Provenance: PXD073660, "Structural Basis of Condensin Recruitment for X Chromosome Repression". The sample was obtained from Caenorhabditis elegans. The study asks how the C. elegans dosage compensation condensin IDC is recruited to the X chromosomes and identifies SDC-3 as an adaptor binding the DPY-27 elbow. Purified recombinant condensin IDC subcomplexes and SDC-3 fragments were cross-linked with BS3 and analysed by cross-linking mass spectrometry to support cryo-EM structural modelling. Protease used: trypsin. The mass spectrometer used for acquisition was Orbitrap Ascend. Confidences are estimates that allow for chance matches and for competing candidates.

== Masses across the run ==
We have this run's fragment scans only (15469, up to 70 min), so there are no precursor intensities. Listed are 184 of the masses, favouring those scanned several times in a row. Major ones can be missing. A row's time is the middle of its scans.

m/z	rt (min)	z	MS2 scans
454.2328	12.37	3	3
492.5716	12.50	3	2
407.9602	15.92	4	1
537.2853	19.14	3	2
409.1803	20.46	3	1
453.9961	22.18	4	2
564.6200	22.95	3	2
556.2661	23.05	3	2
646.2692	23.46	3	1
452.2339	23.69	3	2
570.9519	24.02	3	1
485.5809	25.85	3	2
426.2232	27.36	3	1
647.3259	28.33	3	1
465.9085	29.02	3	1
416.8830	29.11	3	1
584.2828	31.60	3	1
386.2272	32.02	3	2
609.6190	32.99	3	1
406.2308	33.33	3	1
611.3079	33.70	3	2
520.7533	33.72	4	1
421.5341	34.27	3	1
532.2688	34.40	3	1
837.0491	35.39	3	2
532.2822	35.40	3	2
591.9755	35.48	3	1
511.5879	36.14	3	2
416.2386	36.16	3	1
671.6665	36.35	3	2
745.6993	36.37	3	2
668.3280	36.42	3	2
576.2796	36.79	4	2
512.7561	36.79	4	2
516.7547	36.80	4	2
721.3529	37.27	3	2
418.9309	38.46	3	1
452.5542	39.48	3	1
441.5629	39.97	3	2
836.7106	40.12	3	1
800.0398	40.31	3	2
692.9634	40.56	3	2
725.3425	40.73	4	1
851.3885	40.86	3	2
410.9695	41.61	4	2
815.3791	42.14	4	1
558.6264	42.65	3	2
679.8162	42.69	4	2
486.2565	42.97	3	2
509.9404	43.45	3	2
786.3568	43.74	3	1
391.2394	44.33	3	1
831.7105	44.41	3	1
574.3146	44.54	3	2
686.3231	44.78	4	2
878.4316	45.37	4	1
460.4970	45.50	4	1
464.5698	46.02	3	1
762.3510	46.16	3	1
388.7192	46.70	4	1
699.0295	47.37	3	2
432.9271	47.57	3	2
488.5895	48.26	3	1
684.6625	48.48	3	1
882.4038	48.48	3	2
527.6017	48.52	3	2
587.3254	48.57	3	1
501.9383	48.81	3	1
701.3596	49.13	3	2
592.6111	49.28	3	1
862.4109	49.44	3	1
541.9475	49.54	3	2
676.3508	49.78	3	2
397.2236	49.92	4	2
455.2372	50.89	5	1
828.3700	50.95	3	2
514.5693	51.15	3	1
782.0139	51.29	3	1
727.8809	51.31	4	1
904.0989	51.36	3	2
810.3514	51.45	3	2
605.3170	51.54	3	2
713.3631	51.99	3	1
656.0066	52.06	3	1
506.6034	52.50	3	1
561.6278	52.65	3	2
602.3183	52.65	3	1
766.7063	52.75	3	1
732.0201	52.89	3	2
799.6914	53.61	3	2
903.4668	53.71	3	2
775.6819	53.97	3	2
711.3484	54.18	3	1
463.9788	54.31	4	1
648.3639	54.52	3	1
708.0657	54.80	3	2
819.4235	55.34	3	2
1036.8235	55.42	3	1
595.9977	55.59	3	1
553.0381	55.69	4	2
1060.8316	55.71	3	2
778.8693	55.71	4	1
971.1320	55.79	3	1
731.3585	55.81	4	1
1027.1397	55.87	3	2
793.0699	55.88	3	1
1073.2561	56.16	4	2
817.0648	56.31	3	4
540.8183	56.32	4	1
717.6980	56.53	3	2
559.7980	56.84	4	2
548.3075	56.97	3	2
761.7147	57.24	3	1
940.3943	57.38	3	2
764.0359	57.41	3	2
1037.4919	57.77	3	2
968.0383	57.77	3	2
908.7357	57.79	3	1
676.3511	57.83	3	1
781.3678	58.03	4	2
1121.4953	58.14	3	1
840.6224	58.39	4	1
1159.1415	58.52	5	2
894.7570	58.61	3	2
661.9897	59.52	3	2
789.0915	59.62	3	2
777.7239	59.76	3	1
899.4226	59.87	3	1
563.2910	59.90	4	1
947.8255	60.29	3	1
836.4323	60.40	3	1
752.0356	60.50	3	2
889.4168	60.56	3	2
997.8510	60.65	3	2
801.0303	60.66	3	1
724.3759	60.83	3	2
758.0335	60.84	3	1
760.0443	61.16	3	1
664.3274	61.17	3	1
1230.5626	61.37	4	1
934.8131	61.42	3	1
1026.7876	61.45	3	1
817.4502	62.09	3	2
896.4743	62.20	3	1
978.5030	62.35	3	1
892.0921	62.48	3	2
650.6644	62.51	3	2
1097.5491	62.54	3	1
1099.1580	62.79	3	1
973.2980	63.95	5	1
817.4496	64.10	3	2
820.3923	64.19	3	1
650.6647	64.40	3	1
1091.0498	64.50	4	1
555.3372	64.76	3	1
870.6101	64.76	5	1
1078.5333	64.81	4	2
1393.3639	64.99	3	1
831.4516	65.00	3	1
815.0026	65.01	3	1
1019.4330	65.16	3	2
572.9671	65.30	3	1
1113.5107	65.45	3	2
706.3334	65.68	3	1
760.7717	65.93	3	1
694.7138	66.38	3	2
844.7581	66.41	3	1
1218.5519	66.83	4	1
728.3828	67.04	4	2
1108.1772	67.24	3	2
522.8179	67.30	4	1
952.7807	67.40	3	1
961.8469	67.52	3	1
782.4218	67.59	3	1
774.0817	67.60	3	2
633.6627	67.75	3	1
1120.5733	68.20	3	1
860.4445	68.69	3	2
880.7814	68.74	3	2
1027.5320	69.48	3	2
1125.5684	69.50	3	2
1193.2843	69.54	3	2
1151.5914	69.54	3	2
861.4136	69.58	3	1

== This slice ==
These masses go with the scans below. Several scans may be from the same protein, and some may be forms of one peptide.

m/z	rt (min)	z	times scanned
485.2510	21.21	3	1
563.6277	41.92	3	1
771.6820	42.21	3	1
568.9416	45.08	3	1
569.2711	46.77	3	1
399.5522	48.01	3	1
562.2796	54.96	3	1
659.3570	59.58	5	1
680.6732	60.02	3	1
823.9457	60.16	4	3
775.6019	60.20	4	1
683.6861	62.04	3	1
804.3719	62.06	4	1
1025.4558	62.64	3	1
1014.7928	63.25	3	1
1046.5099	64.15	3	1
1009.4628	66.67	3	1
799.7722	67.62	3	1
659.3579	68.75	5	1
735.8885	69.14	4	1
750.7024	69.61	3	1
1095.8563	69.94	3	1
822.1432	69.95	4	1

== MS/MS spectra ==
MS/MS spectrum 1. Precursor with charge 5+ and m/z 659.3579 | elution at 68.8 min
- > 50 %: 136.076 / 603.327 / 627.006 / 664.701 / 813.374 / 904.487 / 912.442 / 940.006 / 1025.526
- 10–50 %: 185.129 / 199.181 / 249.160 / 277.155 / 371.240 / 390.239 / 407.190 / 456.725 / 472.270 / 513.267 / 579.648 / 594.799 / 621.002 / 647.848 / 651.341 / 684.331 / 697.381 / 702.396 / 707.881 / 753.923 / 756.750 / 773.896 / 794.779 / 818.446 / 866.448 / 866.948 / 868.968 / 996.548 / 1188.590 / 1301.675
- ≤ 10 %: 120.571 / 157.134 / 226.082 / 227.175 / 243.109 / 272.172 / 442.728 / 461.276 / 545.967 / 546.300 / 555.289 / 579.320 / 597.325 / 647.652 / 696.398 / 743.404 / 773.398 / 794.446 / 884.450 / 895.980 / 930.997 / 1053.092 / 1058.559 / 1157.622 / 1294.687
Proposed sequence: DRPSVEEVIYLLAATELVHVDSDKNKVPR
Reliability: 0.99
Other possibilities: none close
Source protein: Condensin complex subunit 1 (dpy-28, Q9U2M1)
Peak labels:
- 136.076: immonium Y
- 157.134: LA-CO internal
- 185.129: LA internal
- 199.181: LL-CO internal
- 227.175: LL internal
- 249.160: IY-CO internal
- 272.172: y2
- 277.155: IY internal
- 371.240: y3
- 390.239: IYL internal
- 407.190: b7²⁺
- 456.725: b8²⁺
- 461.276: YLLA internal
- 472.270: y8²⁺
- 513.267: b9²⁺
- 545.967: y14³⁺
- 546.300: y14³⁺ 13C
- 555.289: b5
- 579.320: y10²⁺
- 579.648: y15³⁺
- 594.799: b10²⁺
- 603.327: y16³⁺
- 627.006: y17³⁺
- 647.848: y11²⁺
- 651.341: b11²⁺
- 664.701: y18³⁺
- 684.331: b6
- 697.381: y12²⁺
- 702.396: y19³⁺
- 707.881: b12²⁺
- 743.404: b13²⁺
- 753.923: y13²⁺
- 756.750: y20³⁺
- 794.446: y21³⁺
- 794.779: y21³⁺ 13C
- 813.374: b7
- 818.446: y14²⁺
- 868.968: y15²⁺
- 884.450: a8
- 895.980: y16-NH3²⁺
- 904.487: y16²⁺
- 912.442: b8
- 930.997: y17-H2O²⁺
- 940.006: y17²⁺
- 996.548: y18²⁺
- 1025.526: b9
- 1053.092: y19²⁺
- 1058.559: y9
- 1157.622: y10
- 1188.590: b10
- 1294.687: y11
- 1301.675: b11

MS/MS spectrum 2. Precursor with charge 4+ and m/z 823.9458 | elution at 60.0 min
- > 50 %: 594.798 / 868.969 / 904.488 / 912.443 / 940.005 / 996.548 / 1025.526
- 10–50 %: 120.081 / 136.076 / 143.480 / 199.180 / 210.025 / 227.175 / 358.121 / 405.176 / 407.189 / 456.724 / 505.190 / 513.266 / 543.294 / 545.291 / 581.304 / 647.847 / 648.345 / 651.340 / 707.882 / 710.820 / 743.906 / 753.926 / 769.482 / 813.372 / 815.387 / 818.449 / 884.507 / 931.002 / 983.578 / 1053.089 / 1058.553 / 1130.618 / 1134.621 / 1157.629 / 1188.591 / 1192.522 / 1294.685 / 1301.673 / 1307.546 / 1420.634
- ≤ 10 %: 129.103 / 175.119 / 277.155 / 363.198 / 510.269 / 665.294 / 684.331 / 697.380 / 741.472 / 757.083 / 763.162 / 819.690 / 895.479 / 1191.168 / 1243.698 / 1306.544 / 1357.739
The same neutral mass as scan 1, at another charge, but 9 min earlier. Shared peaks include that scan's y12²⁺, y13²⁺, y14²⁺, y15²⁺, y16²⁺, y17²⁺, y18²⁺ and y19²⁺.
Proposed sequence: DRPSVEEVIYLLAATELVHVDSDKNKVPR
Reliability: 0.99
Other possibilities: none close
Source protein: Condensin complex subunit 1 (dpy-28, Q9U2M1)
Peak labels:
- 136.076: immonium Y
- 175.119: y1
- 199.180: LL-CO internal
- 227.175: LL internal
- 277.155: IY internal
- 407.189: b7²⁺
- 456.724: b8²⁺
- 513.266: b9²⁺
- 594.798: b10²⁺
- 647.847: y11²⁺
- 648.345: y11²⁺ 13C
- 651.340: b11²⁺
- 684.331: b6
- 697.380: y12²⁺
- 707.882: b12²⁺
- 741.472: y6
- 753.926: y13²⁺
- 813.372: b7
- 818.449: y14²⁺
- 819.690: precursor-NH3⁴⁺
- 868.969: y15²⁺
- 895.479: y16-H2O²⁺
- 904.488: y16²⁺
- 912.443: b8
- 931.002: y17-H2O²⁺
- 940.005: y17²⁺
- 996.548: y18²⁺
- 1025.526: b9
- 1053.089: y19²⁺
- 1058.553: y9
- 1134.621: y20²⁺
- 1157.629: y10
- 1188.591: b10
- 1191.168: y21²⁺
- 1294.685: y11
- 1301.673: b11

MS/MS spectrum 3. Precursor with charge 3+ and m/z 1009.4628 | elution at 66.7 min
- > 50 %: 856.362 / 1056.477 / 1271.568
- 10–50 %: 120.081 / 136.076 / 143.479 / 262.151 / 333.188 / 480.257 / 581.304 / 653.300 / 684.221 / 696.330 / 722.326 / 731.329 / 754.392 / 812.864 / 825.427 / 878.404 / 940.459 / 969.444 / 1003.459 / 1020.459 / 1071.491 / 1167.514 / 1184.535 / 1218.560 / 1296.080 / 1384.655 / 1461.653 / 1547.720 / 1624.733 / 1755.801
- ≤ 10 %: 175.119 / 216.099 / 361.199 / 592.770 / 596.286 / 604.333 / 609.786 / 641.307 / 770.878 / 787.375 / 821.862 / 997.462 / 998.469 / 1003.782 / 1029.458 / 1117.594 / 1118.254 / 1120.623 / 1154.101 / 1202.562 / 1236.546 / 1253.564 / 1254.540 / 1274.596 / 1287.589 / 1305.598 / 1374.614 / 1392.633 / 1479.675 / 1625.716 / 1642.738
Proposed sequence: MSTLHALADMFSSSYLSQSLC[Carbamidomethyl]DTFASR
Reliability: 0.99
Other possibilities: none close
Source protein: Condensin complex subunit 1 (dpy-28, Q9U2M1)
Peak labels:
- 120.081: immonium F
- 136.076: immonium Y
- 175.119: y1
- 216.099: SQ internal
- 262.151: y2
- 333.188: y3
- 480.257: y4
- 581.304: y5
- 592.770: y10²⁺
- 609.786: b11²⁺
- 641.307: b6
- 653.300: b12²⁺
- 696.330: y6
- 731.329: b14-H2O²⁺
- 754.392: b7
- 812.864: b15-H2O²⁺
- 821.862: b15²⁺
- 825.427: b8
- 856.362: y7
- 878.404: b16²⁺
- 940.459: b9
- 969.444: y8
- 1003.459: precursor-H2O³⁺
- 1003.782: precursor-NH3³⁺
- 1020.459: b19-H2O²⁺
- 1029.458: b19²⁺
- 1056.477: y9
- 1071.491: b10
- 1167.514: y10-NH3
- 1184.535: y10
- 1218.560: b11
- 1253.564: y11-H2O
- 1254.540: y11-NH3
- 1271.568: y11
- 1287.589: b12-H2O
- 1305.598: b12
- 1374.614: b13-H2O
- 1384.655: y12
- 1392.633: b13
- 1461.653: b14-H2O
- 1479.675: b14
- 1547.720: y13
- 1642.738: b15
- 1755.801: b16

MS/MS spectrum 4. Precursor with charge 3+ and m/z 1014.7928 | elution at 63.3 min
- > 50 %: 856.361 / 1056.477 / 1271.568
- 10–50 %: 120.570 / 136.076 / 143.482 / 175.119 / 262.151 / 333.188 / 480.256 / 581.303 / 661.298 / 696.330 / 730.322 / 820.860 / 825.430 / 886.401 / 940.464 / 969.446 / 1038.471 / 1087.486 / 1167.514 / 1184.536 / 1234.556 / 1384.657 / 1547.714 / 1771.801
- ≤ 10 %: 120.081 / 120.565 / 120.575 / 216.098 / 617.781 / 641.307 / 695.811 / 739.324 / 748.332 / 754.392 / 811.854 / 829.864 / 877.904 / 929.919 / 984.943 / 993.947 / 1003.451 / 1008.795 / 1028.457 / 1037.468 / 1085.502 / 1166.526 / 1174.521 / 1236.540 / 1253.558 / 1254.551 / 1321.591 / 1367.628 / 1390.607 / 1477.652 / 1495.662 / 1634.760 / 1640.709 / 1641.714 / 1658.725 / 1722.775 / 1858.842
Against scan 3, the neutral mass is about 15.99 Da heavier. Shared peaks include scan 3's y6, y7, y8, y9, y10, y11, y12 and y13. Moved by the same mass, divided by the ion's charge: scan 3's b10 to 1087.486, b11 to 1234.556, b11²⁺ to 617.781, b12 to 1321.591, b12²⁺ to 661.298.
Proposed sequence: MSTLHALADM[Oxidation]FSSSYLSQSLC[Carbamidomethyl]DTFASR
Reliability: 0.99
Other possibilities: none close
Source protein: Condensin complex subunit 1 (dpy-28, Q9U2M1)
Peak labels:
- 120.081: immonium F
- 136.076: immonium Y
- 175.119: y1
- 216.098: SQ internal
- 262.151: y2
- 333.188: y3
- 480.256: y4
- 581.303: y5
- 617.781: b11²⁺
- 641.307: b6
- 661.298: b12²⁺
- 695.811: b13-H2O²⁺
- 696.330: y6
- 739.324: b14-H2O²⁺
- 748.332: b14²⁺
- 754.392: b7
- 820.860: b15-H2O²⁺
- 825.430: b8
- 829.864: b15²⁺
- 856.361: y7
- 886.401: b16²⁺
- 929.919: b17²⁺
- 940.464: b9
- 969.446: y8
- 984.943: b18-H2O²⁺
- 993.947: b18²⁺
- 1008.795: precursor-H2O³⁺
- 1028.457: b19-H2O²⁺
- 1037.468: b19²⁺
- 1038.471: y9-H2O
- 1056.477: y9
- 1085.502: b20-NH3²⁺
- 1087.486: b10
- 1166.526: y10-H2O
- 1167.514: y10-NH3
- 1184.536: y10
- 1234.556: b11
- 1253.558: y11-H2O
- 1254.551: y11-NH3
- 1271.568: y11
- 1321.591: b12
- 1367.628: y12-NH3
- 1384.657: y12
- 1390.607: b13-H2O
- 1477.652: b14-H2O
- 1495.662: b14
- 1547.714: y13
- 1634.760: y14
- 1640.709: b15-H2O
- 1641.714: b15-H2O 13C
- 1658.725: b15
- 1771.801: b16
- 1858.842: b17

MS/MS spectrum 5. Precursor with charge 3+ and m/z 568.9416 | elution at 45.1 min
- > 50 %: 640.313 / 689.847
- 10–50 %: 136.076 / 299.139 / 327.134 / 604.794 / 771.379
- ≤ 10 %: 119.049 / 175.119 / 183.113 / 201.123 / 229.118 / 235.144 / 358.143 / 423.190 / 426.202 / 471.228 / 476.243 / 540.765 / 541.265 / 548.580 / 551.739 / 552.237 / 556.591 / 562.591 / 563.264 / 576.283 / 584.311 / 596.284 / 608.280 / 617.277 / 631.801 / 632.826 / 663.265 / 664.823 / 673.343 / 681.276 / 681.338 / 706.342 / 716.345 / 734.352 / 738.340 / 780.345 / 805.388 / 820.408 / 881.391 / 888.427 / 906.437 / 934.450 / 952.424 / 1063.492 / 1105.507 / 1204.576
Proposed sequence: YYVAQENFPFRDR
Reliability: 0.99
Other possibilities: none close
Source protein: Condensin complex subunit 1 (dpy-28, Q9U2M1)
Peak labels:
- 136.076: immonium Y
- 175.119: y1
- 299.139: a2
- 327.134: b2
- 426.202: b3
- 476.243: y7²⁺
- 540.765: y8²⁺
- 563.264: precursor-NH3³⁺
- 576.283: y4-NH3
- 596.284: y9-NH3²⁺
- 604.794: y9²⁺
- 631.801: y10-NH3²⁺
- 640.313: y10²⁺
- 673.343: y5-NH3
- 681.338: y11-NH3²⁺
- 689.847: y11²⁺
- 771.379: y12²⁺
- 820.408: y6-NH3
- 934.450: y7-NH3
- 1063.492: y8-NH3

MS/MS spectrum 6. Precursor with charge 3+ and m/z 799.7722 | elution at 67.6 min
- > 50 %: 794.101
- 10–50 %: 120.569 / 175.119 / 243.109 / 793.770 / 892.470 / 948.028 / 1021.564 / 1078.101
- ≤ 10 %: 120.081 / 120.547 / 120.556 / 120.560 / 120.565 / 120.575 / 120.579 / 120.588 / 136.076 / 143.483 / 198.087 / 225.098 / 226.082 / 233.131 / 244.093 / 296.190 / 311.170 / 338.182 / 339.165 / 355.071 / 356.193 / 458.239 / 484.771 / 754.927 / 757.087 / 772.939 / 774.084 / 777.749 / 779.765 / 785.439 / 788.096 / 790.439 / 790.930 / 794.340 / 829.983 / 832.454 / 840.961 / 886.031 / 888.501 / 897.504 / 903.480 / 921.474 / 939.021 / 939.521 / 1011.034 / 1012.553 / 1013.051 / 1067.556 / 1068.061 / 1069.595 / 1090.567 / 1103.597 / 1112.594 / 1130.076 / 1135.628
Proposed sequence: QNLFTLTAGVRVEVYDIFRR
Reliability: 0.99
Other possibilities: none close
Source protein: Condensin complex subunit 1 (dpy-28, Q9U2M1)
Peak labels:
- 120.081: immonium F
- 136.076: immonium Y
- 175.119: y1
- 225.098: b2-H2O
- 226.082: b2-NH3
- 243.109: b2
- 296.190: y4²⁺
- 338.182: b3-H2O
- 339.165: b3-NH3
- 356.193: b3
- 484.771: y7²⁺
- 754.927: y12²⁺
- 757.087: y19³⁺
- 790.439: y13²⁺
- 793.770: precursor-H2O³⁺
- 794.101: precursor-NH3³⁺
- 832.454: y14-NH3²⁺
- 840.961: y14²⁺
- 888.501: y15-H2O²⁺
- 897.504: y15²⁺
- 939.021: y16-H2O²⁺
- 939.521: y16-NH3²⁺
- 948.028: y16²⁺
- 1012.553: y17-H2O²⁺
- 1013.051: y17-NH3²⁺
- 1021.564: y17²⁺
- 1069.595: y18-NH3²⁺
- 1078.101: y18²⁺
- 1103.597: b19-NH3²⁺

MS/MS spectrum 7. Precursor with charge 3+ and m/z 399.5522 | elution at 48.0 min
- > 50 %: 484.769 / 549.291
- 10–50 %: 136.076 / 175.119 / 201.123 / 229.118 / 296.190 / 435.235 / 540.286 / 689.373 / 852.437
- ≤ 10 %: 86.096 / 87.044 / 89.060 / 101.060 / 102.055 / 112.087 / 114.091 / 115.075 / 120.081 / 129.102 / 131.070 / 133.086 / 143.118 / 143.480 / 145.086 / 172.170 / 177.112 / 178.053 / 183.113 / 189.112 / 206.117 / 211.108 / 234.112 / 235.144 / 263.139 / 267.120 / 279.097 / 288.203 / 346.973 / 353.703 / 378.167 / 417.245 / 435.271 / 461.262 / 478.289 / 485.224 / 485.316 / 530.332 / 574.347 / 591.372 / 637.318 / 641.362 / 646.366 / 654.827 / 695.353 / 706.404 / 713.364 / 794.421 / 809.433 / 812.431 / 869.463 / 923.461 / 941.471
Relative to scan 6, this peptide measures about 1200.66 Da lighter. Recurring here: scan 6's y1, y4²⁺ and y7²⁺.
Proposed sequence: VEVYDIFRR
Reliability: 0.99
Other possibilities: none close
Source protein: Condensin complex subunit 1 (dpy-28, Q9U2M1)
Peak labels:
- 86.096: immonium L/I
- 102.055: immonium E
- 112.087: immonium R-NH3
- 120.081: immonium F
- 136.076: immonium Y
- 175.119: y1
- 201.123: a2
- 211.108: b2-H2O
- 229.118: b2
- 235.144: VY-CO internal
- 263.139: VY internal
- 279.097: YD internal
- 296.190: y4²⁺
- 353.703: y5²⁺
- 378.167: VYD internal
- 435.235: y6²⁺
- 461.262: y3-NH3
- 478.289: y3
- 484.769: y7²⁺
- 540.286: y8-H2O²⁺
- 549.291: y8²⁺
- 574.347: y4-NH3
- 591.372: y4
- 689.373: y5-NH3
- 706.404: y5
- 852.437: y6-NH3
- 869.463: y6

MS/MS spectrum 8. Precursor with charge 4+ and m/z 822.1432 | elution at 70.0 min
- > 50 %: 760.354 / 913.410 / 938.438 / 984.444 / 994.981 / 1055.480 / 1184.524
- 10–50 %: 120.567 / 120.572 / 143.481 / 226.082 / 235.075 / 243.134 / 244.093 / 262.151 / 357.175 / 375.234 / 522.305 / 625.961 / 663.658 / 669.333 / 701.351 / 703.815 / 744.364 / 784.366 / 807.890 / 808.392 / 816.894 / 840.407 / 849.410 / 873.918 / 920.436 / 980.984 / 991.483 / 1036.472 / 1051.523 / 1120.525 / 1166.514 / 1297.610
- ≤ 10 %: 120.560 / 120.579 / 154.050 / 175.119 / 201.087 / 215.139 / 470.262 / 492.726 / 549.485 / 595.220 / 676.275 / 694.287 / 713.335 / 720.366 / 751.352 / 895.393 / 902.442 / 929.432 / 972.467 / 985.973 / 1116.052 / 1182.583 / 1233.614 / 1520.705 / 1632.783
Proposed sequence: SM[Oxidation]C[Carbamidomethyl]SLVWRPSADILNELIEAAEDM[Oxidation]FISR
Reliability: 0.99
Other possibilities: none close
Source protein: Condensin complex subunit 1 (dpy-28, Q9U2M1)
Peak labels:
- 175.119: y1
- 201.087: EA internal
- 215.139: EL-CO internal
- 226.082: NE-H2O internal
- 235.075: b2
- 243.134: EL internal
- 244.093: NE internal
- 262.151: y2
- 357.175: LNE internal
- 375.234: y3
- 470.262: ILNE internal
- 492.726: y8²⁺
- 522.305: y4
- 595.220: b5
- 669.333: y5
- 676.275: b6-H2O
- 694.287: b6
- 703.815: b12²⁺
- 720.366: y6-CH4SO
- 751.352: b13-H2O²⁺
- 760.354: b13²⁺
- 784.366: y6
- 807.890: b14-H2O²⁺
- 808.392: b14-H2O²⁺ 13C
- 816.894: b14²⁺
- 849.410: y7-CH4SO
- 873.918: b15²⁺
- 895.393: y7-H2O
- 913.410: y7
- 929.432: b16-H2O²⁺
- 938.438: b16²⁺
- 972.467: b8-CH4SO
- 984.444: y8
- 985.973: b17-H2O²⁺
- 991.483: y9-CH4SO
- 994.981: b17²⁺
- 1036.472: b8
- 1051.523: b18²⁺
- 1055.480: y9
- 1116.052: b19²⁺
- 1120.525: y10-CH4SO
- 1166.514: y10-H2O
- 1184.524: y10
- 1233.614: y11-CH4SO
- 1297.610: y11
- 1632.783: b14

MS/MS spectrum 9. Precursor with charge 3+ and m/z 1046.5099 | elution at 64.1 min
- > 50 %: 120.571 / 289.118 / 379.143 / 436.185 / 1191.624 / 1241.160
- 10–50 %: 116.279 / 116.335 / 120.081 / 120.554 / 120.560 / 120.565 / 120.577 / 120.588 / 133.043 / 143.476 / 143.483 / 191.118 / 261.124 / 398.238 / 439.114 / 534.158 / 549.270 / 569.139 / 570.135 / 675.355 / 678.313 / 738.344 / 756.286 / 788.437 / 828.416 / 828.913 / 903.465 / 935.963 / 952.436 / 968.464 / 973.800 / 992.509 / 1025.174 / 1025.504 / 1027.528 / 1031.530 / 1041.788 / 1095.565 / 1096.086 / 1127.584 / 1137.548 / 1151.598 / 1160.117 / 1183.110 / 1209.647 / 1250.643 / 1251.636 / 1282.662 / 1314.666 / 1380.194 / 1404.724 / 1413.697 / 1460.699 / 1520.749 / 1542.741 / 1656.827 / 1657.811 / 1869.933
Proposed sequence: AFC[Carbamidomethyl]MM[Oxidation]VQSLAINVHDLM[Oxidation]LQDITHVYR
Reliability: 0.95
Other possibilities: none close
Source protein: Condensin complex subunit 1 (dpy-28, Q9U2M1)
Peak labels:
- 120.081: immonium F
- 133.043: immonium C(cam)
- 191.118: a2
- 379.143: b3
- 398.238: AINV internal
- 439.114: C[Carbamidomethyl]MM[Oxidation] internal
- 675.355: y5
- 756.286: b6
- 788.437: y6
- 828.913: y13²⁺
- 903.465: y7
- 973.800: y24³⁺
- 1025.174: precursor-CH4SO³⁺
- 1025.504: precursor-CH4SO³⁺ 13C
- 1027.528: y17²⁺
- 1031.530: y8
- 1127.584: y19²⁺
- 1183.110: y20-NH3²⁺
- 1191.624: y20²⁺
- 1241.160: y21²⁺
- 1282.662: y22-CH4SO²⁺
- 1314.666: y22²⁺
- 1380.194: y23²⁺
- 1404.724: y11
- 1656.827: y13
- 1869.933: y15

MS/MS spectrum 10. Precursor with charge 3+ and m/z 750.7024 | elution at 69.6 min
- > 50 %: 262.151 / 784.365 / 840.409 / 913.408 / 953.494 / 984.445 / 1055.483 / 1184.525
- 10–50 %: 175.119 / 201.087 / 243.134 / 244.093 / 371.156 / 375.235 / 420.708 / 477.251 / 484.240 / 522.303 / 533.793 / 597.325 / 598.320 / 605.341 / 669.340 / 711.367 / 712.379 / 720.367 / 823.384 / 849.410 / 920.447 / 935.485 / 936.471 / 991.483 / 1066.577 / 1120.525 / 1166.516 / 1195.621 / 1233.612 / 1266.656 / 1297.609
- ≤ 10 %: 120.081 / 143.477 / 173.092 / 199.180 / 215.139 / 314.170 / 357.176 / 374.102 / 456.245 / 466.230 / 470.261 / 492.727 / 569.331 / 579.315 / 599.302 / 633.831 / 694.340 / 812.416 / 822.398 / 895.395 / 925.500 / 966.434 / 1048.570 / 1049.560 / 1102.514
Relative to scan 8, the neutral mass is about 1035.46 Da lighter. The peaks in common include scan 8's y5, y6, y7, y8, y8²⁺, y9, y10 and y11. Moved by the same mass: scan 8's b14 to 597.325 (b6 here).
Proposed sequence: PSADILNELIEAAEDM[Oxidation]FISR
Reliability: 0.99
Other possibilities: none close
Source protein: Condensin complex subunit 1 (dpy-28, Q9U2M1)
Peak labels:
- 120.081: immonium F
- 173.092: EA-CO internal
- 175.119: y1
- 201.087: EA internal
- 215.139: EL-CO internal
- 243.134: EL internal
- 244.093: NE internal
- 262.151: y2
- 314.170: IEA internal
- 357.176: LNE internal
- 371.156: b4
- 375.235: y3
- 456.245: a5
- 466.230: b5-H2O
- 470.261: ILNE internal
- 484.240: b5
- 492.727: y8²⁺
- 522.303: y4
- 569.331: a6
- 579.315: b6-H2O
- 597.325: b6
- 605.341: y5-CH4SO
- 669.340: y5
- 694.340: b7-NH3
- 711.367: b7
- 720.367: y6-CH4SO
- 784.365: y6
- 812.416: a8
- 822.398: b8-H2O
- 823.384: b8-NH3
- 840.409: b8
- 849.410: y7-CH4SO
- 895.395: y7-H2O
- 913.408: y7
- 920.447: y8-CH4SO
- 925.500: a9
- 935.485: b9-H2O
- 936.471: b9-NH3
- 953.494: b9
- 966.434: y8-H2O
- 984.445: y8
- 991.483: y9-CH4SO
- 1048.570: b10-H2O
- 1049.560: b10-NH3
- 1055.483: y9
- 1066.577: b10
- 1120.525: y10-CH4SO
- 1166.516: y10-H2O
- 1184.525: y10
- 1195.621: b11
- 1233.612: y11-CH4SO
- 1266.656: b12
- 1297.609: y11

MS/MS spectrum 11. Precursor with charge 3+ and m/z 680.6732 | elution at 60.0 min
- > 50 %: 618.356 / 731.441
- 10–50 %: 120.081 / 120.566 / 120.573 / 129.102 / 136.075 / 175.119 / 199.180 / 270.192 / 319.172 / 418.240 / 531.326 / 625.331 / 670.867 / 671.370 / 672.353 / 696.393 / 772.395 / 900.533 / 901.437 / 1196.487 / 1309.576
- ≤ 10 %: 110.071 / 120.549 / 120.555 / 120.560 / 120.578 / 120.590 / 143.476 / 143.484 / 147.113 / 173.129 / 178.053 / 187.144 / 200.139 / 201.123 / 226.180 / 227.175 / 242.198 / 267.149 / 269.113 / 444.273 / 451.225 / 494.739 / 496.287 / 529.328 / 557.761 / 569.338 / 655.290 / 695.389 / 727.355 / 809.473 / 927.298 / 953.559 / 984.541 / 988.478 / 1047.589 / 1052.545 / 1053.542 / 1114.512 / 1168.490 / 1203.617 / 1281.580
Proposed sequence: RIPEEFESC[Trioxidation]GLLSIVGSR
Reliability: 0.85
Other possibilities: none close
Source protein: Condensin complex subunit 1 (dpy-28, Q9U2M1)
Peak labels:
- 120.081: immonium F
- 173.129: LS-CO internal
- 175.119: y1
- 199.180: LL-CO internal
- 201.123: LS internal
- 227.175: LL internal
- 242.198: a2
- 270.192: b2
- 319.172: y3
- 418.240: y4
- 451.225: b7²⁺
- 494.739: b8²⁺
- 496.287: b4
- 531.326: y5
- 618.356: y6
- 625.331: b5
- 655.290: b11²⁺
- 731.441: y7
- 772.395: b6
- 901.437: b7
- 988.478: b8
- 1052.545: y10
- 1168.490: a10
- 1196.487: b10
- 1281.580: a11
- 1309.576: b11

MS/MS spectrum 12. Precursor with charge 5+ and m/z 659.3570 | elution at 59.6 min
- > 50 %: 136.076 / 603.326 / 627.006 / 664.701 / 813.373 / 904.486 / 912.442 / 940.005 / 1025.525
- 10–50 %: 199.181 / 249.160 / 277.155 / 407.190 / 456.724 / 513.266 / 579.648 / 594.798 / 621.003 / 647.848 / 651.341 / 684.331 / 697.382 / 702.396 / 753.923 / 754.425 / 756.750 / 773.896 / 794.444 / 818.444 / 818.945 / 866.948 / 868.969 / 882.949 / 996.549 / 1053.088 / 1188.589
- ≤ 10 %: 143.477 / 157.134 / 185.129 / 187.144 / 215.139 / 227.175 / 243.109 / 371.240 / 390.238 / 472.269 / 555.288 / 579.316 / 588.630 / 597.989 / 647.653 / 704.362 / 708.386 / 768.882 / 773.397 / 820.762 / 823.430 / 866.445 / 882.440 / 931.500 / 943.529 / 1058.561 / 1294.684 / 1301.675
The same precursor as scan 1, but 9 min earlier. The peaks in common include scan 1's y17²⁺, y17³⁺, y18²⁺, y18³⁺, y19²⁺, y19³⁺, y20³⁺ and y21³⁺.
Proposed sequence: DRPSVEEVIYLLAATELVHVDSDKNKVPR
Reliability: 0.99
Other possibilities: none close
Source protein: Condensin complex subunit 1 (dpy-28, Q9U2M1)
Peak labels:
- 136.076: immonium Y
- 157.134: LA-CO internal
- 185.129: LA internal
- 199.181: LL-CO internal
- 227.175: LL internal
- 249.160: IY-CO internal
- 277.155: IY internal
- 371.240: y3
- 390.238: IYL internal
- 407.190: b7²⁺
- 456.724: b8²⁺
- 472.269: y8²⁺
- 513.266: b9²⁺
- 555.288: b5
- 579.316: y10²⁺
- 579.648: y15³⁺
- 594.798: b10²⁺
- 603.326: y16³⁺
- 627.006: y17³⁺
- 647.848: y11²⁺
- 651.341: b11²⁺
- 664.701: y18³⁺
- 684.331: b6
- 697.382: y12²⁺
- 702.396: y19³⁺
- 753.923: y13²⁺
- 754.425: y13²⁺ 13C
- 756.750: y20³⁺
- 794.444: y21³⁺
- 813.373: b7
- 818.444: y14²⁺
- 818.945: y14²⁺ 13C
- 868.969: y15²⁺
- 904.486: y16²⁺
- 912.442: b8
- 931.500: y17-NH3²⁺
- 940.005: y17²⁺
- 943.529: y8
- 996.549: y18²⁺
- 1025.525: b9
- 1053.088: y19²⁺
- 1058.561: y9
- 1188.589: b10
- 1294.684: y11
- 1301.675: b11

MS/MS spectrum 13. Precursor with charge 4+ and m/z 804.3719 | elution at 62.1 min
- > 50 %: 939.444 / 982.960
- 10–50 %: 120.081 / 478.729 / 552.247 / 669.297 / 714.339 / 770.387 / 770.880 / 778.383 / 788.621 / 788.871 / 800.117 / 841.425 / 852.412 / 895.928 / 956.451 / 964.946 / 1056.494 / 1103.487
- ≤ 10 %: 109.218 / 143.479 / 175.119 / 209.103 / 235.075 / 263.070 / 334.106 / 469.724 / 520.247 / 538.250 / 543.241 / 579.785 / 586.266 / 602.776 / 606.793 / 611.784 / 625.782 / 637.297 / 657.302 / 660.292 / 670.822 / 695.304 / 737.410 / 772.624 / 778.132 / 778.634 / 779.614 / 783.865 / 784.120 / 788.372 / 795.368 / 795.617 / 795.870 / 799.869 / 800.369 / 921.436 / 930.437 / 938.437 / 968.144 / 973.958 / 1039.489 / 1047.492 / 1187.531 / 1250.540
Proposed sequence: M[Oxidation]STLHALADM[Oxidation]FSSSYLSQSLC[Carbamidomethyl]DTFASRR
Reliability: 0.99
Other possibilities: none close
Source protein: Condensin complex subunit 1 (dpy-28, Q9U2M1)
Peak labels:
- 120.081: immonium F
- 175.119: y1
- 209.103: HA internal
- 235.075: b2
- 263.070: DM[Oxidation] internal
- 334.106: ADM[Oxidation] internal
- 469.724: b9-H2O²⁺
- 478.729: b9²⁺
- 543.241: b10-H2O²⁺
- 552.247: b10²⁺
- 586.266: b5
- 606.793: y10²⁺
- 625.782: b11²⁺
- 657.302: b6
- 660.292: b12-H2O²⁺
- 669.297: b12²⁺
- 670.822: y11²⁺
- 714.339: y12²⁺
- 737.410: y6
- 770.387: b7
- 770.880: y13²⁺
- 788.372: precursor-CH4SO⁴⁺
- 788.621: precursor-CH4SO⁴⁺ 13C
- 788.871: precursor-CH4SO⁴⁺ 13C2
- 799.869: precursor-H2O⁴⁺
- 800.117: precursor-NH3⁴⁺
- 800.369: precursor-NH3⁴⁺ 13C
- 841.425: b8
- 852.412: y14²⁺
- 895.928: y15²⁺
- 930.437: y16-H2O²⁺
- 938.437: b9-H2O
- 939.444: y16²⁺
- 956.451: b9
- 973.958: y17-H2O²⁺
- 982.960: y17²⁺
- 1039.489: b10-CH4SO
- 1047.492: y18-H2O²⁺
- 1056.494: y18²⁺
- 1103.487: b10
- 1187.531: y20²⁺

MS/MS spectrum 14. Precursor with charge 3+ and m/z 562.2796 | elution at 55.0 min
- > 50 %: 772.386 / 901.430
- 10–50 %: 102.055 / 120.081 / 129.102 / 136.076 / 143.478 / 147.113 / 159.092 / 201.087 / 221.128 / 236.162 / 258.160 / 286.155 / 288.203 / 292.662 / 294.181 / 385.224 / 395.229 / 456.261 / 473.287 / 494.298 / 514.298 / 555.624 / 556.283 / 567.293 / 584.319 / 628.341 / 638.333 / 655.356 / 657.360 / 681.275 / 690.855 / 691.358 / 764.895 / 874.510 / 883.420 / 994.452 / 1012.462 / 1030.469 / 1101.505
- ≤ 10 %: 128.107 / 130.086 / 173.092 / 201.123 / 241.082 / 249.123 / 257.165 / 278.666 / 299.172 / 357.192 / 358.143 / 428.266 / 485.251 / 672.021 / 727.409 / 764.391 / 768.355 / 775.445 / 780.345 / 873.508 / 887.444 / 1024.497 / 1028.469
Proposed sequence: WVVAQAEEDYVTFK
Reliability: 0.99
Other possibilities: none close
Source protein: Condensin complex subunit 1 (dpy-28, Q9U2M1)
Peak labels:
- 102.055: immonium E
- 120.081: immonium F
- 129.102: y1-H2O
- 130.086: y1-NH3
- 136.076: immonium Y
- 147.113: y1
- 159.092: immonium W
- 173.092: AE-CO internal
- 201.087: AE internal
- 201.123: VT internal
- 221.128: TF-CO internal
- 249.123: TF internal
- 258.160: a2
- 286.155: b2
- 294.181: y2
- 299.172: VAQ internal
- 385.224: b3
- 395.229: y3
- 428.266: a4
- 456.261: b4
- 494.298: y4
- 567.293: b5-NH3
- 584.319: b5
- 638.333: b6-NH3
- 655.356: b6
- 657.360: y5
- 772.386: y6
- 883.420: y7-H2O
- 901.430: y7
- 1012.462: y8-H2O
- 1028.469: b9
- 1030.469: y8
- 1101.505: y9

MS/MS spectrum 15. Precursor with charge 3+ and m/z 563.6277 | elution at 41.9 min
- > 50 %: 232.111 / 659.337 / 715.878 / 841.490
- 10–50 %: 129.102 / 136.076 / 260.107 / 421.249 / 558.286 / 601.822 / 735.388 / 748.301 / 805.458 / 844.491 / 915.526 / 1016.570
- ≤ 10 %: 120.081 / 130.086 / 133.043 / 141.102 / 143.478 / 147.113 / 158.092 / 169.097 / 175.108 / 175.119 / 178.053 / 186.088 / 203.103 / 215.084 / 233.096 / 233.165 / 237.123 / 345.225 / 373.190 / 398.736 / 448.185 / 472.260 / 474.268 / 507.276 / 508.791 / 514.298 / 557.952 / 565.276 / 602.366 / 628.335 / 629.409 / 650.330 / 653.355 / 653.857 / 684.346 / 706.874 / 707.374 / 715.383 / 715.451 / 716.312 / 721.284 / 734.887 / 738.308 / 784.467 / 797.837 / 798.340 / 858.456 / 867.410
Proposed sequence: C[Carbamidomethyl]VLNGETAEIKEGIR
Reliability: 0.99
Other possibilities: none close
Source protein: Condensin complex subunit 1 (dpy-28, Q9U2M1)
Peak labels:
- 133.043: a1
- 158.092: y1-NH3
- 175.119: y1
- 232.111: a2
- 260.107: b2
- 345.225: y3
- 373.190: b3
- 474.268: y4
- 508.791: y9²⁺
- 557.952: precursor-NH3³⁺
- 558.286: precursor-NH3³⁺ 13C
- 601.822: y11²⁺
- 602.366: y5
- 650.330: y12-NH3²⁺
- 706.874: y13-NH3²⁺
- 707.374: y13-NH3²⁺ 13C
- 715.383: y13²⁺
- 715.451: y6
- 844.491: y7
- 915.526: y8
- 1016.570: y9

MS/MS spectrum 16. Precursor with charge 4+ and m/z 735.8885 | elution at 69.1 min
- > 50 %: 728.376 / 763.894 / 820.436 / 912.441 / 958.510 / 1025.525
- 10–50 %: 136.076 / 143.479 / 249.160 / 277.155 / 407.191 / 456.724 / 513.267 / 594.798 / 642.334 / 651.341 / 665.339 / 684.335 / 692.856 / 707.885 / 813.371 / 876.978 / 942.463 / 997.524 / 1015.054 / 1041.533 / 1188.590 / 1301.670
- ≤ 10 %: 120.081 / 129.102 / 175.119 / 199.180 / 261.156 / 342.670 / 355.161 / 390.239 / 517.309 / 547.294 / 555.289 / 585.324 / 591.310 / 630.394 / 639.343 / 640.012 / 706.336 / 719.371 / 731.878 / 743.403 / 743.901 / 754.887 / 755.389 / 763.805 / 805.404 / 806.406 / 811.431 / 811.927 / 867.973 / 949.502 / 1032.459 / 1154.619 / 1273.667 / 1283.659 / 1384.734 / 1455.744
Relative to scan 12, this peptide measures about 352.22 Da lighter. The peaks in common include scan 12's b8, b8²⁺, b9, b9²⁺, b10, b10²⁺, b11 and b11²⁺. Moved by the same mass, divided by the ion's charge: scan 12's y8 to 591.310 (y5 here), y9 to 706.336 (y6 here), y11 to 942.463 (y8 here), y14²⁺ to 642.334 (y11²⁺ here), y15²⁺ to 692.856 (y12²⁺ here).
Proposed sequence: DRPSVEEVIYLLAATELVHVDSDKNK
Reliability: 0.99
Other possibilities: none close
Source protein: Condensin complex subunit 1 (dpy-28, Q9U2M1)
Peak labels:
- 129.102: y1-H2O
- 136.076: immonium Y
- 249.160: IY-CO internal
- 261.156: y2
- 277.155: IY internal
- 342.670: b6²⁺
- 390.239: IYL internal
- 407.191: b7²⁺
- 456.724: b8²⁺
- 513.267: b9²⁺
- 547.294: y15³⁺
- 555.289: b5
- 591.310: y5
- 594.798: b10²⁺
- 639.343: y17³⁺
- 642.334: y11²⁺
- 651.341: b11²⁺
- 684.335: b6
- 692.856: y12²⁺
- 706.336: y6
- 707.885: b12²⁺
- 719.371: y13-H2O²⁺
- 728.376: y13²⁺
- 743.403: b13²⁺
- 743.901: b13²⁺ 13C
- 754.887: y14-H2O²⁺
- 755.389: y14-H2O²⁺ 13C
- 763.894: y14²⁺
- 805.404: y7
- 806.406: y7 13C
- 811.431: y15-H2O²⁺
- 811.927: y15-NH3²⁺
- 813.371: b7
- 820.436: y15²⁺
- 867.973: y16-H2O²⁺
- 876.978: y16²⁺
- 912.441: b8
- 942.463: y8
- 949.502: y17-H2O²⁺
- 958.510: y17²⁺
- 1015.054: y18²⁺
- 1025.525: b9
- 1041.533: y9
- 1154.619: y10
- 1188.590: b10
- 1283.659: y11
- 1301.670: b11
- 1455.744: y13

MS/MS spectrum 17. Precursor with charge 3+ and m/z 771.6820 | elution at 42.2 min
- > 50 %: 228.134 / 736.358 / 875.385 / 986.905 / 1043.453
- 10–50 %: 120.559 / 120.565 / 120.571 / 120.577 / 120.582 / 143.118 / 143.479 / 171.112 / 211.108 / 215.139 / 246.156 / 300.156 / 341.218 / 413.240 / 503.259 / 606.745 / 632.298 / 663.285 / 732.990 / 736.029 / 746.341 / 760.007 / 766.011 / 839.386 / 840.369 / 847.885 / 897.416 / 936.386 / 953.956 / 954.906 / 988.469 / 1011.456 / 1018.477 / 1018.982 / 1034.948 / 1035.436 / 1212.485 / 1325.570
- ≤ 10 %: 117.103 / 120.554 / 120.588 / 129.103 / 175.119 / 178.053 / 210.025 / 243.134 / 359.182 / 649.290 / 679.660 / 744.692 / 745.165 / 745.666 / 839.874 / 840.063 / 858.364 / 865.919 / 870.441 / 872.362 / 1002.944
Proposed sequence: VQLTQM[Oxidation]DDDQLLENEQEAR, carrying a sodium ion in place of a proton (+21.982 Da) at an undetermined site
Reliability: 0.90
Other possibilities: none close
Source protein: Condensin complex subunit 1 (dpy-28, Q9U2M1)
Peak labels:
- 175.119: y1
- 211.108: b2-NH3
- 215.139: LT internal
- 228.134: b2
- 243.134: LE internal
- 246.156: y2
- 341.218: b3
- 503.259: y4
- 632.298: y5
- 746.341: y6
- 766.011: precursor-NH3³⁺
- 858.364: y7-NH3
- 872.362: y14²⁺
- 875.385: y7
- 936.386: y15²⁺
- 954.906: y16-CH4SO²⁺
- 986.905: y16²⁺
- 988.469: y8
- 1011.456: y17-CH4SO²⁺
- 1034.948: y17-NH3²⁺
- 1043.453: y17²⁺
- 1212.485: b10
- 1325.570: b11

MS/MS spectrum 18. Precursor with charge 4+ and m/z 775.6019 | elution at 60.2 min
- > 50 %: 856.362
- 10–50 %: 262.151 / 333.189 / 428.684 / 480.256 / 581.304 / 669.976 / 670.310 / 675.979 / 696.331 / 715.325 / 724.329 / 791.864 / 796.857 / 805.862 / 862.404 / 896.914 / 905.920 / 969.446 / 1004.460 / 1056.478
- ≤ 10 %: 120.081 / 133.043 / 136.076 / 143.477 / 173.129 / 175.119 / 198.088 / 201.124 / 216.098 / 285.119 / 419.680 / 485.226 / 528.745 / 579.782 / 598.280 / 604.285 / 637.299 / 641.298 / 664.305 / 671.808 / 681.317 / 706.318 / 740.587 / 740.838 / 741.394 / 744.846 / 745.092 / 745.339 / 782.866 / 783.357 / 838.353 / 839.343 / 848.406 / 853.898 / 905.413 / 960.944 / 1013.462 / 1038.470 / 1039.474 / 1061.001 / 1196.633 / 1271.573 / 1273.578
Proposed sequence: [Carbamidomethyl]-M[Oxidation]STLHALADMFSSSYLSQSLC[Carbamidomethyl]DTFASR
Reliability: 0.20
Other possibilities: M[Oxidation]STLH[Carbamidomethyl]ALADMFSSSYLSQSLC[Carbamidomethyl]DTFASR (0.10); MSTLHALAD[Carbamidomethyl]M[Oxidation]FSSSYLSQSLC[Carbamidomethyl]DTFASR (0.05)
The doubt is over which residue is modified.
Source protein: Condensin complex subunit 1 (dpy-28, Q9U2M1), if the peptide is right
Peak labels (top candidate):
- 120.081: immonium F
- 133.043: immonium C(cam)
- 136.076: immonium Y
- 173.129: LS-CO internal
- 175.119: y1
- 198.088: SQ-H2O internal
- 201.124: LS internal
- 216.098: SQ internal
- 262.151: y2
- 333.189: y3
- 419.680: y7-H2O²⁺
- 428.684: y7²⁺
- 480.256: y4
- 485.226: y8²⁺
- 528.745: y9²⁺
- 581.304: y5
- 696.331: y6
- 838.353: y7-H2O
- 839.343: y7-NH3
- 856.362: y7
- 969.446: y8
- 1038.470: y9-H2O
- 1039.474: y9-H2O 13C
- 1056.478: y9
- 1271.573: y11
- 1273.578: b11-H2O

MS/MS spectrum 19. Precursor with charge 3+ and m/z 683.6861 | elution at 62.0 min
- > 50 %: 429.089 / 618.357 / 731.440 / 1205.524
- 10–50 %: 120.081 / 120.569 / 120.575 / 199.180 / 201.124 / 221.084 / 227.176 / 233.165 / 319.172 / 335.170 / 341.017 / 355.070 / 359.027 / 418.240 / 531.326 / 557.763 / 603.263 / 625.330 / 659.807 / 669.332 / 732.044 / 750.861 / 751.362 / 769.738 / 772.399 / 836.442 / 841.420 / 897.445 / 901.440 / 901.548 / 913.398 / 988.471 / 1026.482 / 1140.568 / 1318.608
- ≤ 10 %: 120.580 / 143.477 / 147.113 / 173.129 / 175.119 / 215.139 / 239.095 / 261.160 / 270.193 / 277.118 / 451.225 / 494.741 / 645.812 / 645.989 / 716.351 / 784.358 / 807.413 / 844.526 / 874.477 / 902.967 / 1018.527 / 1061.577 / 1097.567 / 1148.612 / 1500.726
Compared with scan 11, the neutral mass is about 9.04 Da heavier. Shared peaks include scan 11's b8, b8²⁺, y1, y3, y4, y5, y6 and y7. Shifted by that mass, divided by the ion's charge: that scan's b10 to 1205.524, b11 to 1318.608, b11²⁺ to 659.807, y10 to 1061.577.
Proposed sequence: RIPEEFESC[Carbamidomethyl]GLLSIVGSR
Reliability: 0.99
Other possibilities: none close
Source protein: Condensin complex subunit 1 (dpy-28, Q9U2M1)
Peak labels:
- 120.081: immonium F
- 173.129: LS-CO internal
- 175.119: y1
- 199.180: LL-CO internal
- 201.124: LS internal
- 227.176: LL internal
- 270.193: b2
- 277.118: EF internal
- 319.172: y3
- 418.240: y4
- 451.225: b7²⁺
- 494.741: b8²⁺
- 531.326: y5
- 603.263: b10²⁺
- 618.357: y6
- 625.330: b5
- 659.807: b11²⁺
- 716.351: b12²⁺
- 731.440: y7
- 750.861: b13-H2O²⁺
- 751.362: b13-H2O²⁺ 13C
- 772.399: b6
- 844.526: y8
- 901.440: b7
- 901.548: y9
- 988.471: b8
- 1061.577: y10
- 1148.612: y11
- 1205.524: b10
- 1318.608: b11
- 1500.726: b13-H2O

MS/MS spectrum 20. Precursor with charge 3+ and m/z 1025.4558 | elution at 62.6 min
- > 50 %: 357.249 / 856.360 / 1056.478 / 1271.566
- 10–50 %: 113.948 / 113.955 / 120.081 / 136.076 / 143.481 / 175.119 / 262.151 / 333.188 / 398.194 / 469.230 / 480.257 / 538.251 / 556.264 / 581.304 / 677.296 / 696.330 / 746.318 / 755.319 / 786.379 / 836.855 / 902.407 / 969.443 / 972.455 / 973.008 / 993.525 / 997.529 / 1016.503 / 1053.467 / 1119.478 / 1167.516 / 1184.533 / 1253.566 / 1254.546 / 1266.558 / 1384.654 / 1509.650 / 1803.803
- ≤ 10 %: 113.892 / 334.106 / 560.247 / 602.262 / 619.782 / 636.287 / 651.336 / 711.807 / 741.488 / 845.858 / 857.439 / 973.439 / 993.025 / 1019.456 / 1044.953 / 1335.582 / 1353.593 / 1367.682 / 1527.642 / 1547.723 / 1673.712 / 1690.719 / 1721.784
Relative to scan 4, this peptide measures about 31.99 Da heavier. The peaks in common include scan 4's y6, y7, y8, y9, y10, y11, y12 and y13. Shifted by that mass: that scan's b7 to 786.379, b9 to 972.455, b10 to 1119.478, b11 to 1266.558, b12 to 1353.593.
Proposed sequence: M[Dioxidation]STLHALADM[Oxidation]FSSSYLSQSLC[Carbamidomethyl]DTFASR
Reliability: 0.80
Other possibilities: none close
Source protein: Condensin complex subunit 1 (dpy-28, Q9U2M1), if the peptide is right
Peak labels:
- 120.081: immonium F
- 136.076: immonium Y
- 175.119: y1
- 262.151: y2
- 333.188: y3
- 334.106: b3-H2O
- 480.257: y4
- 560.247: b10²⁺
- 581.304: y5
- 602.262: b5
- 636.287: y11²⁺
- 677.296: b12²⁺
- 696.330: y6
- 711.807: b13-H2O²⁺
- 755.319: b14-H2O²⁺
- 786.379: b7
- 836.855: b15-H2O²⁺
- 845.858: b15²⁺
- 856.360: y7
- 902.407: b16²⁺
- 969.443: y8
- 972.455: b9
- 1019.456: precursor-H2O³⁺
- 1044.953: b19-NH3²⁺
- 1053.467: b19²⁺
- 1056.478: y9
- 1119.478: b10
- 1167.516: y10-NH3
- 1184.533: y10
- 1253.566: y11-H2O
- 1254.546: y11-NH3
- 1266.558: b11
- 1271.566: y11
- 1335.582: b12-H2O
- 1353.593: b12
- 1384.654: y12
- 1509.650: b14-H2O
- 1527.642: b14
- 1547.723: y13
- 1690.719: b15
- 1721.784: y15
- 1803.803: b16

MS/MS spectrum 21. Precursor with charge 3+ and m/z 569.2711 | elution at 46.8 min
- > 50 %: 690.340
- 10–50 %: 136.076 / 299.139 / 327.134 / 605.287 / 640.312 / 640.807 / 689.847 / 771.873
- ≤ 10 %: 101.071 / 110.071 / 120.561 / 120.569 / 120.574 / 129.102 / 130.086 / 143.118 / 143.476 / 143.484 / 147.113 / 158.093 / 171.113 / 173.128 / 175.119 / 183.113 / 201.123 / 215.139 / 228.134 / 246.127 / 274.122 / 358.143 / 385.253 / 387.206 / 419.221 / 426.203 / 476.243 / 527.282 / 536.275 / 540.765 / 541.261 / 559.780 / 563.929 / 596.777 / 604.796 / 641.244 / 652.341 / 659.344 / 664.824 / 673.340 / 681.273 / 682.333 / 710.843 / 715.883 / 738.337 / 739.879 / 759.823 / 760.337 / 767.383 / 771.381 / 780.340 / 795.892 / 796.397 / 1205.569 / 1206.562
Against scan 5, the neutral mass is about 0.99 Da heavier. The peaks in common include scan 5's b2, b3, y1, y7²⁺ and y8²⁺. Shifted by that mass, divided by the ion's charge: scan 5's y9²⁺ to 605.287, y10²⁺ to 640.807, y11²⁺ to 690.340, y12²⁺ to 771.873.
Proposed sequence: YYVAQ[Deamidated]ENFPFRDR
Reliability: 0.90
Other possibilities: YYVAQEN[Deamidated]FPFRDR (0.05)
The doubt is over which residue is modified.
Source protein: Condensin complex subunit 1 (dpy-28, Q9U2M1)
Peak labels (top candidate):
- 136.076: immonium Y
- 143.118: VA-CO internal
- 158.093: y1-NH3
- 171.113: VA internal
- 175.119: y1
- 299.139: a2
- 327.134: b2
- 419.221: y6²⁺
- 426.203: b3
- 476.243: y7²⁺
- 540.765: y8²⁺
- 596.777: y9-NH3²⁺
- 605.287: y9²⁺
- 640.807: y10²⁺
- 673.340: y5-NH3
- 690.340: y11²⁺
- 771.873: y12²⁺

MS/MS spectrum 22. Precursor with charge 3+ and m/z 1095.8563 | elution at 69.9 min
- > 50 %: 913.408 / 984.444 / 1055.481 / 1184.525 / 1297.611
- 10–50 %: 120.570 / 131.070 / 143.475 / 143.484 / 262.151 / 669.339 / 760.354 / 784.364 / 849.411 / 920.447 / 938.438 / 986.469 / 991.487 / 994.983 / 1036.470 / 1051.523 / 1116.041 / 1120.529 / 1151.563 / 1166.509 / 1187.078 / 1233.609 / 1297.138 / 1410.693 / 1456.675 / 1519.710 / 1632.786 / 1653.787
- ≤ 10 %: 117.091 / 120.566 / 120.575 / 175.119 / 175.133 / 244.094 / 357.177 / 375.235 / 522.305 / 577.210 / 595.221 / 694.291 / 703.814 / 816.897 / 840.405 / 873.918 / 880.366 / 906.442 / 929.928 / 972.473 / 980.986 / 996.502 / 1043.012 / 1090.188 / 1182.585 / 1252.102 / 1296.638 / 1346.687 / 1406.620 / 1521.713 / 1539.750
Same neutral mass as scan 8, at another charge and at about the same time. Recurring here: that scan's y4, y5, y6, y7, y8, y9, y10 and y11.
Proposed sequence: SM[Oxidation]C[Carbamidomethyl]SLVWRPSADILNELIEAAEDM[Oxidation]FISR
Reliability: 0.99
Other possibilities: none close
Source protein: Condensin complex subunit 1 (dpy-28, Q9U2M1)
Peak labels:
- 175.119: y1
- 244.094: NE internal
- 262.151: y2
- 357.177: LNE internal
- 375.235: y3
- 522.305: y4
- 577.210: b5-H2O
- 595.221: b5
- 669.339: y5
- 694.291: b6
- 703.814: b12²⁺
- 760.354: b13²⁺
- 784.364: y6
- 816.897: b14²⁺
- 849.411: y7-CH4SO
- 873.918: b15²⁺
- 880.366: b7
- 913.408: y7
- 920.447: y8-CH4SO
- 929.928: b16-NH3²⁺
- 938.438: b16²⁺
- 972.473: b8-CH4SO
- 984.444: y8
- 986.469: b17-NH3²⁺
- 991.487: y9-CH4SO
- 994.983: b17²⁺
- 1036.470: b8
- 1043.012: b18-NH3²⁺
- 1051.523: b18²⁺
- 1055.481: y9
- 1090.188: precursor-NH3³⁺
- 1116.041: b19²⁺
- 1120.529: y10-CH4SO
- 1151.563: b20²⁺
- 1166.509: y10-H2O
- 1184.525: y10
- 1187.078: b21²⁺
- 1233.609: y11-CH4SO
- 1296.638: y22²⁺
- 1297.138: y22²⁺ 13C
- 1297.611: y11
- 1346.687: y12-CH4SO
- 1406.620: b12
- 1410.693: y12
- 1519.710: b13
- 1521.713: y13-H2O
- 1632.786: b14
- 1653.787: y14

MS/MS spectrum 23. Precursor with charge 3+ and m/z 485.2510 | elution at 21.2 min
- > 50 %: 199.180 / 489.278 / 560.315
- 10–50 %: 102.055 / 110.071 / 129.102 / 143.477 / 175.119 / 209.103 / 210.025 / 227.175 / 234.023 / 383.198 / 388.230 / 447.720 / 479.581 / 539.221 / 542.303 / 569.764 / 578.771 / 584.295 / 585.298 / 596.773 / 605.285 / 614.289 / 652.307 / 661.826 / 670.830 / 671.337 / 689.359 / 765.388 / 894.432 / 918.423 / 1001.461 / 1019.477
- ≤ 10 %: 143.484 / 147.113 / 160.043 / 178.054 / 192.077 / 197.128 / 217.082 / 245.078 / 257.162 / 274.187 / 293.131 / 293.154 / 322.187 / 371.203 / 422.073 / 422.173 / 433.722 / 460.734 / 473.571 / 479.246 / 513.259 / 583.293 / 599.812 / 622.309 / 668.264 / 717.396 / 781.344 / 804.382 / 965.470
Proposed sequence: LLAHTNDEATNVR
Reliability: 0.99
Other possibilities: none close
Source protein: Condensin complex subunit 1 (dpy-28, Q9U2M1)
Peak labels:
- 102.055: immonium E
- 110.071: immonium H
- 175.119: y1
- 199.180: a2
- 209.103: AH internal
- 217.082: DE-CO internal
- 227.175: b2
- 245.078: DE internal
- 257.162: y2-NH3
- 274.187: y2
- 322.187: LAH internal
- 371.203: y3-NH3
- 383.198: b7²⁺
- 388.230: y3
- 447.720: b8²⁺
- 479.246: precursor-H2O³⁺
- 479.581: precursor-NH3³⁺
- 489.278: y4
- 542.303: y5-H2O
- 560.315: y5
- 569.764: y10-H2O²⁺
- 578.771: y10²⁺
- 605.285: y11-H2O²⁺
- 614.289: y11²⁺
- 661.826: y12-H2O²⁺
- 670.830: y12²⁺
- 671.337: y12²⁺ 13C
- 689.359: y6
- 765.388: b7
- 804.382: y7
- 894.432: b8
- 918.423: y8
- 965.470: b9
- 1001.461: y9-H2O
- 1019.477: y9

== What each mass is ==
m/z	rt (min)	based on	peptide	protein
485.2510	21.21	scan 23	LLAHTNDEATNVR	dpy-28
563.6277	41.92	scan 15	C[Carbamidomethyl]VLNGETAEIKEGIR	dpy-28
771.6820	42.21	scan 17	VQLTQM[Oxidation]DDDQLLENEQEAR + a sodium ion in place of a proton (+21.982 Da) (site open)	dpy-28
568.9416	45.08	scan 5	YYVAQENFPFRDR	dpy-28
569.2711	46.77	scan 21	YYVAQ[Deamidated]ENFPFRDR (site uncertain)	dpy-28
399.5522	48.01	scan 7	VEVYDIFRR	dpy-28
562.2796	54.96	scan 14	WVVAQAEEDYVTFK	dpy-28
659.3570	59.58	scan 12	DRPSVEEVIYLLAATELVHVDSDKNKVPR	dpy-28
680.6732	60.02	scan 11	RIPEEFESC[Trioxidation]GLLSIVGSR	dpy-28
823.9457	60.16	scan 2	DRPSVEEVIYLLAATELVHVDSDKNKVPR	dpy-28
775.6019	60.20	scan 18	[Carbamidomethyl]-M[Oxidation]STLHALADMFSSSYLSQSLC[Carbamidomethyl]DTFASR (only a guess)	dpy-28, if the peptide is right
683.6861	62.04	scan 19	RIPEEFESC[Carbamidomethyl]GLLSIVGSR	dpy-28
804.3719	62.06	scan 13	M[Oxidation]STLHALADM[Oxidation]FSSSYLSQSLC[Carbamidomethyl]DTFASRR	dpy-28
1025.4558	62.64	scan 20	M[Dioxidation]STLHALADM[Oxidation]FSSSYLSQSLC[Carbamidomethyl]DTFASR (uncertain)	dpy-28, if the peptide is right
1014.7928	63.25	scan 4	MSTLHALADM[Oxidation]FSSSYLSQSLC[Carbamidomethyl]DTFASR	dpy-28
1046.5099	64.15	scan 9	AFC[Carbamidomethyl]MM[Oxidation]VQSLAINVHDLM[Oxidation]LQDITHVYR	dpy-28
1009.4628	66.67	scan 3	MSTLHALADMFSSSYLSQSLC[Carbamidomethyl]DTFASR	dpy-28
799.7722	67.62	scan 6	QNLFTLTAGVRVEVYDIFRR	dpy-28
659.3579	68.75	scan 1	DRPSVEEVIYLLAATELVHVDSDKNKVPR	dpy-28
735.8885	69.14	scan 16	DRPSVEEVIYLLAATELVHVDSDKNK	dpy-28
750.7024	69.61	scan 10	PSADILNELIEAAEDM[Oxidation]FISR	dpy-28
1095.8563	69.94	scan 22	SM[Oxidation]C[Carbamidomethyl]SLVWRPSADILNELIEAAEDM[Oxidation]FISR	dpy-28
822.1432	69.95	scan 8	SM[Oxidation]C[Carbamidomethyl]SLVWRPSADILNELIEAAEDM[Oxidation]FISR	dpy-28

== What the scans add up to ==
- Scans 1, 2, 3, 4, 5, 6, 7, 8, 9, 10, 11, 12, 13, 14, 15, 16, 17, 19, 21, 22 and 23: 15 peptides of Condensin complex subunit 1 (dpy-28, Q9U2M1). These scans cover residues 360-385, 396-423, 433-445, 460-477, 542-561, 590-602, 639-671, 707-721, 740-767 and 796-824 of its 1499 residues. Scans 18 and 20 may belong here too.